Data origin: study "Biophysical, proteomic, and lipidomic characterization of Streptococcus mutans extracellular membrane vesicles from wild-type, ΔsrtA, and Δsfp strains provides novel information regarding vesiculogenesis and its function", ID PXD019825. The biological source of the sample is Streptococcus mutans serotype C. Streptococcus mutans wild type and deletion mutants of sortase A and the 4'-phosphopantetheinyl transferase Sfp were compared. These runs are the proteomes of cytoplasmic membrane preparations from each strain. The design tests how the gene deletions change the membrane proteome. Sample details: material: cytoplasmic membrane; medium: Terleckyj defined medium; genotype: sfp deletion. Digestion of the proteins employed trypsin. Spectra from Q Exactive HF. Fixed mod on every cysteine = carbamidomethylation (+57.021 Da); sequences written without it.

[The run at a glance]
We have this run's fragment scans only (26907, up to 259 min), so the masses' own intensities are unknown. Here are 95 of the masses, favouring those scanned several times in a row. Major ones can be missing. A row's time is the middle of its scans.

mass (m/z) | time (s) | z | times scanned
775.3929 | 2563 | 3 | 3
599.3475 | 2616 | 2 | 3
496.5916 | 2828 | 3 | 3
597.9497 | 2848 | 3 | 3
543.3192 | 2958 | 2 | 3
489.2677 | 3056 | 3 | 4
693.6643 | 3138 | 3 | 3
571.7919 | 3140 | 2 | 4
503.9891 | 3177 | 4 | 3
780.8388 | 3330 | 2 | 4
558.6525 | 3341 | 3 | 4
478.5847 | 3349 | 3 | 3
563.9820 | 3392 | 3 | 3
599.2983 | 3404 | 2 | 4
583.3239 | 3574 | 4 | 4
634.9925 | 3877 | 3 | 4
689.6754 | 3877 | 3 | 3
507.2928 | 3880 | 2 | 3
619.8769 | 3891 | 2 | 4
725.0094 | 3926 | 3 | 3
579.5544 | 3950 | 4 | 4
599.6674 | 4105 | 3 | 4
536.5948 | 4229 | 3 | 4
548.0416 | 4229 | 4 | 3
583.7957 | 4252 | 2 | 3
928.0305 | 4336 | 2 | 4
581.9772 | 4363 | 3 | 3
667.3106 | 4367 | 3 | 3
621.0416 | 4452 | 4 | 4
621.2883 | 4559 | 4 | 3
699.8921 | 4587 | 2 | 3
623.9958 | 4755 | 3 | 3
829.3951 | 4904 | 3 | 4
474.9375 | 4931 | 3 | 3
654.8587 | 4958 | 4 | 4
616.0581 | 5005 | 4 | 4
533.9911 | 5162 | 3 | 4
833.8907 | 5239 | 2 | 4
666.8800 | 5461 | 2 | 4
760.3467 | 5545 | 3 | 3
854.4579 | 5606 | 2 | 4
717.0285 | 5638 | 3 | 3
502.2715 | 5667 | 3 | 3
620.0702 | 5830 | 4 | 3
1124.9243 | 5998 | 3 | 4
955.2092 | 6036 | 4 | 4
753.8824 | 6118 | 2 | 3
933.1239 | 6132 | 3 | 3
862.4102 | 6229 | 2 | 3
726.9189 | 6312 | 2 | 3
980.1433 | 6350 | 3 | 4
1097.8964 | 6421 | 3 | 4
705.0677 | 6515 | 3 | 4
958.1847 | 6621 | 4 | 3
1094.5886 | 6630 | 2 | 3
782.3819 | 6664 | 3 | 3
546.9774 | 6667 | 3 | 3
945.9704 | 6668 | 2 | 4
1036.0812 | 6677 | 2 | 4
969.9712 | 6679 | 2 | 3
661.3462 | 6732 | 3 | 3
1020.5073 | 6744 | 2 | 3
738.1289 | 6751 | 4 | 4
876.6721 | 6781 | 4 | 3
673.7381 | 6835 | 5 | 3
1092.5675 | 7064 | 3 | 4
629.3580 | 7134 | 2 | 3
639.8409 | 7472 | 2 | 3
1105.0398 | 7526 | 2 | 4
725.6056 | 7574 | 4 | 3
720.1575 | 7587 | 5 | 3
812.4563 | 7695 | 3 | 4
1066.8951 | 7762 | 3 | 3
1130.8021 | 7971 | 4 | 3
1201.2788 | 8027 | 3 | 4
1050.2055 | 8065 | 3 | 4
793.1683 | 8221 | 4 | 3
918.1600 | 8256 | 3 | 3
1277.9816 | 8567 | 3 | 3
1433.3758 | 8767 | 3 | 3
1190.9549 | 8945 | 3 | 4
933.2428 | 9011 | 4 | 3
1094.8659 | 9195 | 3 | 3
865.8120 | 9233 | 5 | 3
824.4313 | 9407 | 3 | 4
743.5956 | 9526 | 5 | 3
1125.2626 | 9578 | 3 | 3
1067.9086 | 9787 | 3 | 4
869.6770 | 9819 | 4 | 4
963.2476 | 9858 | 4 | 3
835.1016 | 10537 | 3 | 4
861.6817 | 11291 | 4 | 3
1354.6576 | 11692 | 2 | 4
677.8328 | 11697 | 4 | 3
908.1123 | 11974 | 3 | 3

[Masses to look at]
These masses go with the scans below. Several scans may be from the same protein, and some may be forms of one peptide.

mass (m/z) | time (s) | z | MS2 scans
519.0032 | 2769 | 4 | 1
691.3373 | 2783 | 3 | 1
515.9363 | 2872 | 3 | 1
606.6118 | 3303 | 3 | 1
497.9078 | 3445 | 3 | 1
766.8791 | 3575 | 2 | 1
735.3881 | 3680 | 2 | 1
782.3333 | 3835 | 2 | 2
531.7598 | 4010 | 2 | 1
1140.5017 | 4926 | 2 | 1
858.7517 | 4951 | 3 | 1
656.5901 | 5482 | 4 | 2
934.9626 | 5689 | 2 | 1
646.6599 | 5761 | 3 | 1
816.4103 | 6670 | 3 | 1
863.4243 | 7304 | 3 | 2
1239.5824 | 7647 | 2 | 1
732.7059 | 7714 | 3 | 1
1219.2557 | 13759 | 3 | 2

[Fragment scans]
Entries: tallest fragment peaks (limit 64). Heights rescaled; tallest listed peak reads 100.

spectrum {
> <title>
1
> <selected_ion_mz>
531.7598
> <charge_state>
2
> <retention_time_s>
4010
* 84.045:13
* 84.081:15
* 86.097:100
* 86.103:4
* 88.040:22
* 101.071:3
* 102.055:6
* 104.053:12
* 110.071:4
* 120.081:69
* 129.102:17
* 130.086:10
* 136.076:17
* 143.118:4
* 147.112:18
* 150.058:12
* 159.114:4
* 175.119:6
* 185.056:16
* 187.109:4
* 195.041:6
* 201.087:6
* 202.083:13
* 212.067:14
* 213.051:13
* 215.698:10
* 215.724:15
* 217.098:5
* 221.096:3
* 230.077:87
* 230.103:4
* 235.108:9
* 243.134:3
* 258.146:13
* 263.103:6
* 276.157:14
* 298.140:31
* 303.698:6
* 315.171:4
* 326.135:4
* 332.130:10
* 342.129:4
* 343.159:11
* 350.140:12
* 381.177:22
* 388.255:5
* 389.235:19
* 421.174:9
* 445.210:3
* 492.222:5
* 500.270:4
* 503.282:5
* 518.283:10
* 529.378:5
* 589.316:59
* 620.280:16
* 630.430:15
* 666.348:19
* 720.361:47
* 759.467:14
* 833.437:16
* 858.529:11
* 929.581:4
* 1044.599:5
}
Peptide call: DNLMAELEK (99%)
Peak labels:
immonium L/I: 86.097
b2: 230.077
y5: 589.316
y6: 720.361
a1: 88.040
y3: 389.235
y1: 147.112
y1-H2O: 129.102
y7: 833.437
immonium K-NH3: 84.081
b2-H2O: 212.067
y2: 276.157
immonium E-H2O: 84.045
y2-H2O: 258.146
b2-NH3: 213.051
a2: 202.083
immonium M: 104.053
b3: 343.159
y4: 518.283
y1-NH3: 130.086
immonium E: 102.055
int. AE: 201.087
y4-H2O: 500.270
b3-NH3: 326.135
a3: 315.171
int. LMAE: 445.210
int. EL: 243.134

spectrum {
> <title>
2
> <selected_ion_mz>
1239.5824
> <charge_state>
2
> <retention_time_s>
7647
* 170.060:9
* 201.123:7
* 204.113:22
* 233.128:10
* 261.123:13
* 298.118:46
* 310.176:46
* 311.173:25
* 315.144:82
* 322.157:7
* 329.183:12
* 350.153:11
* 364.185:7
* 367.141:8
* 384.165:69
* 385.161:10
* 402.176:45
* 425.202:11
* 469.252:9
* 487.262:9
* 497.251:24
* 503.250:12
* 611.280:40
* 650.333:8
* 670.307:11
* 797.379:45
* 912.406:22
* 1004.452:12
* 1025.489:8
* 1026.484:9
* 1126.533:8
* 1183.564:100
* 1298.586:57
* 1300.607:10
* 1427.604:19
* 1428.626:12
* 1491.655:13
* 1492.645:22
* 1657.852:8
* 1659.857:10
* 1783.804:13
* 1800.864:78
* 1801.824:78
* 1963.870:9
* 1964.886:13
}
Peptide call: WQSIYPYLEN(deam)GTLDSVWDYK (99%)
Peak labels:
y10: 1183.564
b2: 315.144
b3-H2O: 384.165
y11: 1298.586
y2: 310.176
b2-NH3: 298.118
b3: 402.176
y6: 797.379
y4: 611.280
b4-H2O: 497.251
y7: 912.406
y15-NH3: 1783.804
y16 isotope: 1964.886
int. YP: 261.123
int. QSI: 329.183
int. PYLE: 503.250
y3: 425.202
int. YP-CO: 233.128
y8 isotope: 1026.484
y16: 1963.870
y9: 1126.533
y8: 1025.489
int. SI: 201.123
int. SIY: 364.185

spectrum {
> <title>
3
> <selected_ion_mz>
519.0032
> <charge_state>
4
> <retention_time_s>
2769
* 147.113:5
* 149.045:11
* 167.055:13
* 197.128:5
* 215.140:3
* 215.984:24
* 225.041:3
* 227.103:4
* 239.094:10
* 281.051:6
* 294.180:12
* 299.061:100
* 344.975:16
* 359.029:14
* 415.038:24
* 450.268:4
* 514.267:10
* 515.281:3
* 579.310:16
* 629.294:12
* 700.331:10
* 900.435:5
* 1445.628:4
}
Peptide call: EIKPEMDSDKTVAN(deam)GYFK (90%)
Peak labels:
b5-H2O: 579.310
y2: 294.180
y5: 629.294
y4: 514.267
y6: 700.331
y1: 147.113
b4-H2O: 450.268
a2: 215.140

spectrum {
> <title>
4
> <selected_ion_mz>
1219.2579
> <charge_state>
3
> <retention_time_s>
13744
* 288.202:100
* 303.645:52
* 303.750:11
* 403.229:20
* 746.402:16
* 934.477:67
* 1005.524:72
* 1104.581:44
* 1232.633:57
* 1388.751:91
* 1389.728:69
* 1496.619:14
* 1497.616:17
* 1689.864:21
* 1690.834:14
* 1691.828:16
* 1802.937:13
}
Peptide call: NVDEEFFEDLEEMLILSDVGVQVASTLTEDLR (90%)
Peak labels:
y2: 288.202
y13: 1388.751
y9: 1005.524
y8: 934.477
y11: 1232.633
y10: 1104.581
y16: 1689.864
y3: 403.229
b12 isotope: 1497.616
y6: 746.402
b12: 1496.619
y17: 1802.937

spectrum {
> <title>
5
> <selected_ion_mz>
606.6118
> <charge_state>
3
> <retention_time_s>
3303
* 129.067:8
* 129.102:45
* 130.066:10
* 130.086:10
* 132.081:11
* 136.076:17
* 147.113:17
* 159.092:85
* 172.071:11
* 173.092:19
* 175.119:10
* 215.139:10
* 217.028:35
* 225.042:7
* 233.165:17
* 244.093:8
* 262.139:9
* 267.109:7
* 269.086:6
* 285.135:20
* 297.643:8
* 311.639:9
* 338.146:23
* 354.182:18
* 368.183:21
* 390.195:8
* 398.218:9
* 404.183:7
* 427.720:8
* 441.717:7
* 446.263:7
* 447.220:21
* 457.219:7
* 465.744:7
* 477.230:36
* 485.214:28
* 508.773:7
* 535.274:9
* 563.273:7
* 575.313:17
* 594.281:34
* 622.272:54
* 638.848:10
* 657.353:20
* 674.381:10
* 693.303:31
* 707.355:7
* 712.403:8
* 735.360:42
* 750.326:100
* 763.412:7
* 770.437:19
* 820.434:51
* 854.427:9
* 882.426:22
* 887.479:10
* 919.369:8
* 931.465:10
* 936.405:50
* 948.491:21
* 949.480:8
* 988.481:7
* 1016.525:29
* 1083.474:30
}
Peptide call: AEHFHLFWGSESQDK (99%)
Peak labels:
y7: 750.326
immonium W: 159.092
b5: 622.272
y8: 936.405
y1-H2O: 129.102
b6: 735.360
y4: 477.230
a5: 594.281
y6: 693.303
y9: 1083.474
b4: 485.214
b3: 338.146
b7: 882.426
b6++: 368.183
int. HF: 285.135
a2: 173.092
y1: 147.113
y1-NH3: 130.086
int. FHL: 398.218
y2: 262.139
int. HFHL: 535.274
b5++: 311.639
a7: 854.427
int. QD: 244.093
y3: 390.195
int. EH: 267.109
b9++: 563.273
a4: 457.219
b7++: 441.717

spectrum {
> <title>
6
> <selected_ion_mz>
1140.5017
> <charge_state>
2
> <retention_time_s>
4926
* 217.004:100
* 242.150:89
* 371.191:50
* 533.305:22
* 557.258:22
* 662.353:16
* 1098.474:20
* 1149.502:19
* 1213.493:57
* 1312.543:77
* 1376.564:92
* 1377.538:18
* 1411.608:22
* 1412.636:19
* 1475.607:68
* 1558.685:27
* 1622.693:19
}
Peptide call: IQEADTFVYDSDSM(ox)ETWVK (99%)
Peak labels:
y11: 1376.564
b2: 242.150
y12: 1475.607
y10: 1213.493
b3: 371.191
b5: 557.258
y4: 533.305
y9: 1098.474
y10-CH4SO: 1149.502
y13: 1622.693
y5: 662.353

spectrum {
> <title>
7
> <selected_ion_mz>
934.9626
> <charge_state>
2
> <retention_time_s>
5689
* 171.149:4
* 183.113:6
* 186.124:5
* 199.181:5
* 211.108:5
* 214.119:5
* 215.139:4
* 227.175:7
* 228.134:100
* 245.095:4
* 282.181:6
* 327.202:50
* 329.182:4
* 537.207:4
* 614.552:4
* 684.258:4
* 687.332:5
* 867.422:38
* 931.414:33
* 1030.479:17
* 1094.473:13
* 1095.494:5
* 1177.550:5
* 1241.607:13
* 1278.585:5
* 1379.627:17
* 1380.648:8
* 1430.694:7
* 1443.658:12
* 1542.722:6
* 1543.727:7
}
Peptide call: LNVVTTFYPM(ox)YEFTK (90%)
Peak labels:
b2: 228.134
b3: 327.202
y7-CH4SO: 867.422
y7: 931.414
y8-CH4SO: 1030.479
y8: 1094.473
y11: 1443.658
y12 isotope: 1543.727
y12: 1542.722
y9-CH4SO: 1177.550
y5: 687.332
b2-NH3: 211.108
int. NV: 214.119
int. NV-CO: 186.124
int. PM(ox): 245.095

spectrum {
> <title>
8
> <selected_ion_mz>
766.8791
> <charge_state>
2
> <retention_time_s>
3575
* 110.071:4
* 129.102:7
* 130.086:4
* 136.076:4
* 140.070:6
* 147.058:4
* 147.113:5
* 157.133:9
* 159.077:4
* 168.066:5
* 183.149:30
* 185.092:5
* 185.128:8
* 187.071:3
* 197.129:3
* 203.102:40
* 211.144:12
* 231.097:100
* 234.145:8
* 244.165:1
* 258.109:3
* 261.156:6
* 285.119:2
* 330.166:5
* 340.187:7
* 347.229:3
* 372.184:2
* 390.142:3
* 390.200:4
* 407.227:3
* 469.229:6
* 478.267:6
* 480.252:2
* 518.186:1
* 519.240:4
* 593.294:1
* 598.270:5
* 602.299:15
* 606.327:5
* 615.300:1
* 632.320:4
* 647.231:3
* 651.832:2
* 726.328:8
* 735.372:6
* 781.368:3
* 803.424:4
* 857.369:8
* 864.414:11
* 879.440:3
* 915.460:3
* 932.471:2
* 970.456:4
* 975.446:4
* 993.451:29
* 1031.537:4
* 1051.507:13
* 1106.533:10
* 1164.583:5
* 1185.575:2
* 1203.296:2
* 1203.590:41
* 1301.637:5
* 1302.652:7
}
Peptide call: TEVPIEEEQMLSK (99%)
Peak labels:
b2: 231.097
y10: 1203.590
a2: 203.102
int. PI-CO: 183.149
y8: 993.451
y10++: 602.299
int. PI: 211.144
y7: 864.414
y9: 1106.533
y2: 234.145
int. PIEEEQ: 726.328
y11: 1302.652
int. PIE: 340.187
y1-H2O: 129.102
int. PIEE: 469.229
y6: 735.372
y4: 478.267
int. PIEEE: 598.270
b3: 330.166
y5: 606.327
y1: 147.113
y8-H2O: 975.446
y1-NH3: 130.086
int. EQ: 258.109
y3: 347.229
int. VP: 197.129
y10-H2O: 1185.575
y11++: 651.832
y10-H2O++: 593.294
Probably mixed in: IATGEAGGITQHIGAYQIEEGGK, charge 3, m/z 767.39; its peaks: b2 185.128, y3 261.156, y4 390.200, y5 519.240, y6 632.320, y10 1051.507, y11 1164.583

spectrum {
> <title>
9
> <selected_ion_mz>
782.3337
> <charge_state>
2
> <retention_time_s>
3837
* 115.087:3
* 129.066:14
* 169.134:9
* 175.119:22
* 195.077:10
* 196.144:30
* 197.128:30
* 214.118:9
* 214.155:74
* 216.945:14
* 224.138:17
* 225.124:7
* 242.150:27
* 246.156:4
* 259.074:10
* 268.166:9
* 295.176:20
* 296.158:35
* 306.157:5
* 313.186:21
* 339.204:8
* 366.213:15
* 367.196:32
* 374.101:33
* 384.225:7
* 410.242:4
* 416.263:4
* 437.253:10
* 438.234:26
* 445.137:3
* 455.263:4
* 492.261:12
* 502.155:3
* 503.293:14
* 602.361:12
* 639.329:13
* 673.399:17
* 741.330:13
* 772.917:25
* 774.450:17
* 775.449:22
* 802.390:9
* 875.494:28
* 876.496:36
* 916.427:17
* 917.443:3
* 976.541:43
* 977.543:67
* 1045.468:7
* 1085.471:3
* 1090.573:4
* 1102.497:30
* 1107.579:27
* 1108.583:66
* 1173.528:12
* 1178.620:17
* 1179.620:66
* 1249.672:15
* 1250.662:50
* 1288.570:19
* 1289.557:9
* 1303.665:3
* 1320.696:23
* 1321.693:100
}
Peptide call: QM(ox)DAGENYFSVMR (99%)
Peak labels:
b3-NH3: 374.101
y9: 1102.497
y1: 175.119
y11: 1288.570
y7: 916.427
y5: 639.329
y4: 492.261
y10: 1173.528
b2-NH3: 259.074
y6: 802.390
y8: 1045.468
y2: 306.157
b5-NH3: 502.155
b4-NH3: 445.137
y9-NH3: 1085.471
Probably mixed in: QIAAAMTTTAVSGLAR, charge 2, m/z 781.42; its peaks: b2 242.150, y2 246.156, b3 313.186, b4 384.225, y4 416.263, b5 455.263, y5 503.293, y6 602.361, y7 673.399, y8 774.450, y9 875.494, y10 976.541, y11 1107.579, y12 1178.620, y14 1320.696

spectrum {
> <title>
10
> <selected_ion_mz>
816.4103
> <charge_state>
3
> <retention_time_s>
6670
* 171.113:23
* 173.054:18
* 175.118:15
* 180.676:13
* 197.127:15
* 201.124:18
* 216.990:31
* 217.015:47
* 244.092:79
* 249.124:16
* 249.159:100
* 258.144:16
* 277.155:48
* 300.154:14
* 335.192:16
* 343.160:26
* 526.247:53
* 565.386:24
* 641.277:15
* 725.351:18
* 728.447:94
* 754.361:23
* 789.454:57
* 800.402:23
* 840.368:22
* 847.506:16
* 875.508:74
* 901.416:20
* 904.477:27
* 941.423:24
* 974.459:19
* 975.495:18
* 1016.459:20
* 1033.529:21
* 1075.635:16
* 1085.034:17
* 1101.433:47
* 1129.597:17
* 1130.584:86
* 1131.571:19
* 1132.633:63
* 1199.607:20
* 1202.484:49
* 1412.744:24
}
Peptide call: RVPVLYFLSGLTCTDENFSTK (99%)
Peak labels:
b6: 728.447
b7: 875.508
b10: 1132.633
y10: 1202.484
y9: 1101.433
y8: 941.423
b5: 565.386
y7: 840.368
y6: 725.351
b9: 1075.635
y3: 335.192
int. LSG: 258.144

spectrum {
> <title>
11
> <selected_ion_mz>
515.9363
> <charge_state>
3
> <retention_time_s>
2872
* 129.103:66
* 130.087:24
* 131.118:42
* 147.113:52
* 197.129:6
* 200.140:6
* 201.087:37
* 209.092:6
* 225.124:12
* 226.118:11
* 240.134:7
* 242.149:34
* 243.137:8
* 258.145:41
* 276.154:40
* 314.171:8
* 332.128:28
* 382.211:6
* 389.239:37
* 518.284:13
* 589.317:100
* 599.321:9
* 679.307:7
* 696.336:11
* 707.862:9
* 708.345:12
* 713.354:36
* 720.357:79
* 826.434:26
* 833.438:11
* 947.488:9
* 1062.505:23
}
Against scan 1, this peptide measures about 483.28 Da heavier. Shared peaks include scan 1's y1, y2, y3, y4, y5, y6 and y7. Moved by the same mass: scan 1's b2 to 713.354 (b6 here), b3 to 826.434 (b7 here).
Peptide call: LQNKDNLMAELEK (99%)
Peak labels:
y5: 589.317
y6: 720.357
y1-H2O: 129.103
y1: 147.113
y2-H2O: 258.145
y2: 276.154
y3: 389.239
int. AE: 201.087
b6: 713.354
b2: 242.149
int. MAE: 332.128
b7: 826.434
y1-NH3: 130.087
y9: 1062.505
y4: 518.284
y12-NH3++: 708.345
b2-NH3: 225.124
y7: 833.438
b6-NH3: 696.336
y8: 947.488
b5: 599.321
y12-H2O++: 707.862
int. AEL: 314.171

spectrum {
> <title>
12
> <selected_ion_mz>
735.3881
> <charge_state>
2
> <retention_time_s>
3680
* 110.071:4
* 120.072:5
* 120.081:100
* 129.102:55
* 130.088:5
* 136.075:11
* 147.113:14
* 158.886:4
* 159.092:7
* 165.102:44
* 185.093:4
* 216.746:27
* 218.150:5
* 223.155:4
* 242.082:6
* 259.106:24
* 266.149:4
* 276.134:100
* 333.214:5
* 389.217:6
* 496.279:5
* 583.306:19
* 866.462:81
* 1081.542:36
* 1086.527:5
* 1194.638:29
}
Peptide call: FQISQPSVSYSVK (99%)
Peak labels:
b2: 276.134
immonium F: 120.081
y8: 866.462
y1-H2O: 129.102
y10: 1081.542
y11: 1194.638
b2-NH3: 259.106
y5: 583.306
y1: 147.113
immonium Y: 136.075
b3: 389.217
y1-NH3: 130.088
y3: 333.214
y4: 496.279
int. PS: 185.093

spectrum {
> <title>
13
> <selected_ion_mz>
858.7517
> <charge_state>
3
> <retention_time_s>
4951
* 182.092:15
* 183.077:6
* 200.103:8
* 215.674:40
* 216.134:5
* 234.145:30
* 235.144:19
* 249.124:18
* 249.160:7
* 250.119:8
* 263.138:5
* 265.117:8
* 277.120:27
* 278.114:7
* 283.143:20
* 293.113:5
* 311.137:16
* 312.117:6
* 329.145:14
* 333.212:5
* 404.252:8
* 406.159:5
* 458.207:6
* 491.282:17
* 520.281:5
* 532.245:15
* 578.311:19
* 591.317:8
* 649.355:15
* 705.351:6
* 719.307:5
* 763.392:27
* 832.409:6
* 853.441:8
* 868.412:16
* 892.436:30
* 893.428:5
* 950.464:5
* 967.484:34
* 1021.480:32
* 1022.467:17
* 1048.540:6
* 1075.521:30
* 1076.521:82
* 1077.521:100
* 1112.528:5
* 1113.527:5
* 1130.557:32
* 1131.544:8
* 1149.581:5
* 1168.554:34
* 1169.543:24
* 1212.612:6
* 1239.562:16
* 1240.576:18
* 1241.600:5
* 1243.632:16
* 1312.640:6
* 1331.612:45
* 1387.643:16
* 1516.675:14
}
Peptide call: YVKEYGINYIYFEENASSAVSK (99%)
Peak labels:
y12: 1331.612
y11: 1168.554
b8: 967.484
b9: 1130.557
y10: 1021.480
y9: 892.436
y2: 234.145
y8: 763.392
y6: 578.311
a2: 235.144
y5: 491.282
b10: 1243.632
y7: 649.355
y4: 404.252
b7: 853.441
y2-H2O: 216.134
b9-NH3: 1113.527
b8-NH3: 950.464
y3: 333.212
b9-H2O: 1112.528
b2: 263.138
b4: 520.281
Probably mixed in: EFEYTEGMTVAEIAK, charge 2, m/z 859.40; its peaks: b2 277.120, b3 406.159, y10 1048.540, y11 1149.581, y12 1312.640

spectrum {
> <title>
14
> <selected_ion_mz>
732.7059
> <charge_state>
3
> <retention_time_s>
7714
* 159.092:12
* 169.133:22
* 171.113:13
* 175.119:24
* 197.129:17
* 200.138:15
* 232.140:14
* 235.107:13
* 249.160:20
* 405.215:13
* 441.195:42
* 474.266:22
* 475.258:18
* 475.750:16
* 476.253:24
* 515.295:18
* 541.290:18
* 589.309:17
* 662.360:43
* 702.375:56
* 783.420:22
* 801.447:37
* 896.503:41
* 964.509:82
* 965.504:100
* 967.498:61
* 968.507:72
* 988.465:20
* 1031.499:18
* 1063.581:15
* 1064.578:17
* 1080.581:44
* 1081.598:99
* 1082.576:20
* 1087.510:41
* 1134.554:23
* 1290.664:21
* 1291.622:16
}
Peptide call: unknown
Several fragments fit a peptide of similar m/z: IYQAILGAAQTVYVLDDALR, charge 3, m/z 731.74; its peaks: y1 175.119, b3 405.215, y4 474.266, b4 476.253, y6 702.375, y7 801.447, y8 964.509, y9 1063.581

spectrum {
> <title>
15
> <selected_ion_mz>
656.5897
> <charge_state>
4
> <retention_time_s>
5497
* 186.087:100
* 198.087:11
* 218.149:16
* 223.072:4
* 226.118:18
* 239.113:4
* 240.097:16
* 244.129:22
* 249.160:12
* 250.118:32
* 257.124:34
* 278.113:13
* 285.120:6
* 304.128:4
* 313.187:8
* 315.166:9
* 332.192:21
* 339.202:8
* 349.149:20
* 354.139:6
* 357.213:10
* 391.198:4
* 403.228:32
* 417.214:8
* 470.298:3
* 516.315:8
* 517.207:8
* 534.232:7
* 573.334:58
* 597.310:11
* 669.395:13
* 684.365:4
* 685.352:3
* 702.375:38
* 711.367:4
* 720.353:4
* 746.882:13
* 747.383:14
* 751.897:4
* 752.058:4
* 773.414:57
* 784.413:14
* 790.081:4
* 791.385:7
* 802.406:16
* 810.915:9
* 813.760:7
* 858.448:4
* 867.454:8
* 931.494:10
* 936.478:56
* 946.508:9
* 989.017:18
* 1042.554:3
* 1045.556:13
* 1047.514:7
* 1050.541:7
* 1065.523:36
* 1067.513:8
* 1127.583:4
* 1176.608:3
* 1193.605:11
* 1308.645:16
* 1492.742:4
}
Peptide call: NAANYIDKLQALDKEYAEGLANAK (99%)
Peak labels:
b2: 186.087
y6: 573.334
y8: 773.414
y9: 936.478
y7: 702.375
y10: 1065.523
b3: 257.124
y4: 403.228
int. NY-CO: 250.118
int. DK: 244.129
y3: 332.192
int. ANY: 349.149
y18++: 989.017
y15-NH3++: 802.406
b3-NH3: 240.097
y12: 1308.645
y2: 218.149
y14++ isotope: 747.383
int. NY: 278.113
y19++: 1045.556
y14++: 746.882
y11++: 597.310
y11: 1193.605
int. IDK: 357.213
y17++: 931.494
y15++: 810.915
y3-NH3: 315.166
y16++: 867.454
int. LQA: 313.187
b5-NH3: 517.207
y5: 516.315
y10-H2O: 1047.514
b5: 534.232
b4-NH3: 354.139
y13++: 711.367
y14: 1492.742
y16-H2O++: 858.448
b3-H2O: 239.113
y7-H2O: 684.365
int. NYI: 391.198
y7-NH3: 685.352
int. IDKL: 470.298

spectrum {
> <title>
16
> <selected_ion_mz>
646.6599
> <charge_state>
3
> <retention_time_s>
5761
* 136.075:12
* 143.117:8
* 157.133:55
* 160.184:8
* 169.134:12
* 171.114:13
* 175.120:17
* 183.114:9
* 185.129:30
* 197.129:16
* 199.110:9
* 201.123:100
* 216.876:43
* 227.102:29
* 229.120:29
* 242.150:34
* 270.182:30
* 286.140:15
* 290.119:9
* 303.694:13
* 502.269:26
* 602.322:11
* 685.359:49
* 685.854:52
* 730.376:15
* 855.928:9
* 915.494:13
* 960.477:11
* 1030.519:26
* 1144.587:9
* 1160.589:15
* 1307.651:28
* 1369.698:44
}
Peptide call: DLGMTIFSLDKDQEIGR (90%)
Peak labels:
a2: 201.123
b2: 229.120
y11: 1307.651
y1: 175.120
b3: 286.140
y10: 1160.589
y5: 602.322
y8: 960.477
int. GMT: 290.119

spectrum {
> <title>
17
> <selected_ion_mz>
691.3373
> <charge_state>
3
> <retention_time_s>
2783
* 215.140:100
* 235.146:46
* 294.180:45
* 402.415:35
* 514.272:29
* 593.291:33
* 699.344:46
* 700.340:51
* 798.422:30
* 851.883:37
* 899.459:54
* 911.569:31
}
Peptide call: EIKPEMDSDKTVANGYFK (90%)
Peak labels:
a2: 215.140
y8: 899.459
y6: 699.344
y2: 294.180

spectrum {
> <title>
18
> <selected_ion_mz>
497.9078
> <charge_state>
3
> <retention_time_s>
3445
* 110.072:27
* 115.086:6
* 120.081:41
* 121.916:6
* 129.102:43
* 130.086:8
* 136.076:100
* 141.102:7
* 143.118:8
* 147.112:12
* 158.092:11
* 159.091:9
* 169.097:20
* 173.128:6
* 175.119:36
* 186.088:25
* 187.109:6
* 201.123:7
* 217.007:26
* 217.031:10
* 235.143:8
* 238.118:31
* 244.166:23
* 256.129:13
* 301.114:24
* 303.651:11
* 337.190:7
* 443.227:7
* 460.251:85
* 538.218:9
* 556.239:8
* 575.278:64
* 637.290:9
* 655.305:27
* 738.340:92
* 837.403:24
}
Peptide call: NADPASVVYDGVER (99%)
Peak labels:
immonium Y: 136.076
y6: 738.340
y4: 460.251
y5: 575.278
y1: 175.119
int. PAS-H2O: 238.118
b7: 655.305
b2: 186.088
y7: 837.403
b3: 301.114
int. PA: 169.097
int. PAS: 256.129
a2: 158.092
b7-H2O: 637.290
b6-H2O: 538.218
b6: 556.239
int. PA-CO: 141.102
y4-NH3: 443.227
int. SV: 187.109

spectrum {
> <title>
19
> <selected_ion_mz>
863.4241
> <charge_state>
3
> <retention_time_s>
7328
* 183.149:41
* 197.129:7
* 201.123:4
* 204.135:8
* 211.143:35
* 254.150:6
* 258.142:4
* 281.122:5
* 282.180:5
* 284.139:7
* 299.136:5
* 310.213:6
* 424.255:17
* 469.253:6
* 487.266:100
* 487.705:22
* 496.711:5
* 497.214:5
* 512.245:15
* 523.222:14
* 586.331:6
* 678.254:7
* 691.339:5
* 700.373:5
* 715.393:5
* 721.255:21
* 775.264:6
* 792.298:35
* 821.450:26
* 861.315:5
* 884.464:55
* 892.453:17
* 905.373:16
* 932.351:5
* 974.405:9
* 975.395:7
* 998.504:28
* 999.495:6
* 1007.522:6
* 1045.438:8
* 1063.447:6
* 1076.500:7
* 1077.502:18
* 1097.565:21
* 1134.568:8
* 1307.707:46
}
Peptide call: NPDCYAAISAFAPIVNPSNVPWGK (99%)
Peak labels:
y4: 487.266
y8: 884.464
y12: 1307.707
int. PI-CO: 183.149
b7: 792.298
int. PI: 211.143
y9: 998.504
y10: 1097.565
b6: 721.255
int. PIVN: 424.255
b8: 905.373
b9-H2O: 974.405
b10-H2O: 1045.438
y2: 204.135
int. VP: 197.129
b9-NH3: 975.395
int. PDCYAA: 678.254
int. PW: 284.139
b7-NH3: 775.264
int. PIV: 310.213
b10: 1063.447
y5: 586.331
y4-H2O: 469.253
a3: 299.136
int. API: 282.180
y6: 700.373
int. IS: 201.123

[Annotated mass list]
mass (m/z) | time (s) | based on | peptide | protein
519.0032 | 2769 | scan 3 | EIKPEMDSDKTVAN(deam)GYFK | Zinc ABC transporter substrate-binding protein AdcA (A0AAX1K462)
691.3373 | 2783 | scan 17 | EIKPEMDSDKTVANGYFK | Zinc ABC transporter substrate-binding protein AdcA (A0AAX1K462)
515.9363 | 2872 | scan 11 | LQNKDNLMAELEK | ftsY
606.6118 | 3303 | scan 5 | AEHFHLFWGSESQDK | Zinc ABC transporter substrate-binding protein AdcA (A0AAX1K462)
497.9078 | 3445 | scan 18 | NADPASVVYDGVER | ftsY
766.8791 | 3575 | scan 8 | TEVPIEEEQMLSK | Cupin type-2 domain-containing protein (Q8DTN3)
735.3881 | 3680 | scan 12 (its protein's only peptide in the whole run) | FQISQPSVSYSVK | LysR family transcriptional regulator (A0AAX1K2G2) (rests on one peptide)
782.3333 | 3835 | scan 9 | QM(ox)DAGENYFSVMR | Zinc ABC transporter substrate-binding protein AdcA (A0AAX1K462)
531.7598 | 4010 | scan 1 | DNLMAELEK | ftsY
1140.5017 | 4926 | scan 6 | IQEADTFVYDSDSM(ox)ETWVK | Zinc ABC transporter substrate-binding protein AdcA (A0AAX1K462)
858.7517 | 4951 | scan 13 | YVKEYGINYIYFEENASSAVSK | Zinc ABC transporter substrate-binding protein AdcA (A0AAX1K462)
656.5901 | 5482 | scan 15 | NAANYIDKLQALDKEYAEGLANAK | Zinc ABC transporter substrate-binding protein AdcA (A0AAX1K462)
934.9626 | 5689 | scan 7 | LNVVTTFYPM(ox)YEFTK | Zinc ABC transporter substrate-binding protein AdcA (A0AAX1K462)
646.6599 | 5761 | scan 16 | DLGMTIFSLDKDQEIGR | Cupin type-2 domain-containing protein (Q8DTN3)
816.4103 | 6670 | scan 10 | RVPVLYFLSGLTCTDENFSTK | fghA
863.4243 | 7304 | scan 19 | NPDCYAAISAFAPIVNPSNVPWGK | fghA
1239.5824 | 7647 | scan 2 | WQSIYPYLEN(deam)GTLDSVWDYK | Zinc ABC transporter substrate-binding protein AdcA (A0AAX1K462)
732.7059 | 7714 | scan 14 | no label | -
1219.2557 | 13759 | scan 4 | NVDEEFFEDLEEMLILSDVGVQVASTLTEDLR | ftsY

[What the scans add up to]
- Scans 1, 4, 11 and 18: 4 peptides of Signal recognition particle receptor FtsY (ftsY, Q8CWX8). These scans cover residues 221-252, 358-371 and 388-400 of its 498 residues.
- Scans 2, 3, 5, 6, 7, 9, 13, 15 and 17: 8 peptides of Zinc ABC transporter substrate-binding protein AdcA (IGS65_001820, A0AAX1K462). These scans cover residues 36-50, 82-100, 176-199, 244-265, 288-300, 316-333, 349-368 and 463-477 of its 505 residues.
- Scans 8 and 16: 2 peptides of Cupin type-2 domain-containing protein (SMU_1300c, Q8DTN3). These scans cover residues 17-29 and 36-52 of its 115 residues.
- Scans 10 and 19: 2 peptides of S-formylglutathione hydrolase (fghA, A0AAX1K242). These scans cover residues 42-62 and 158-181 of its 280 residues.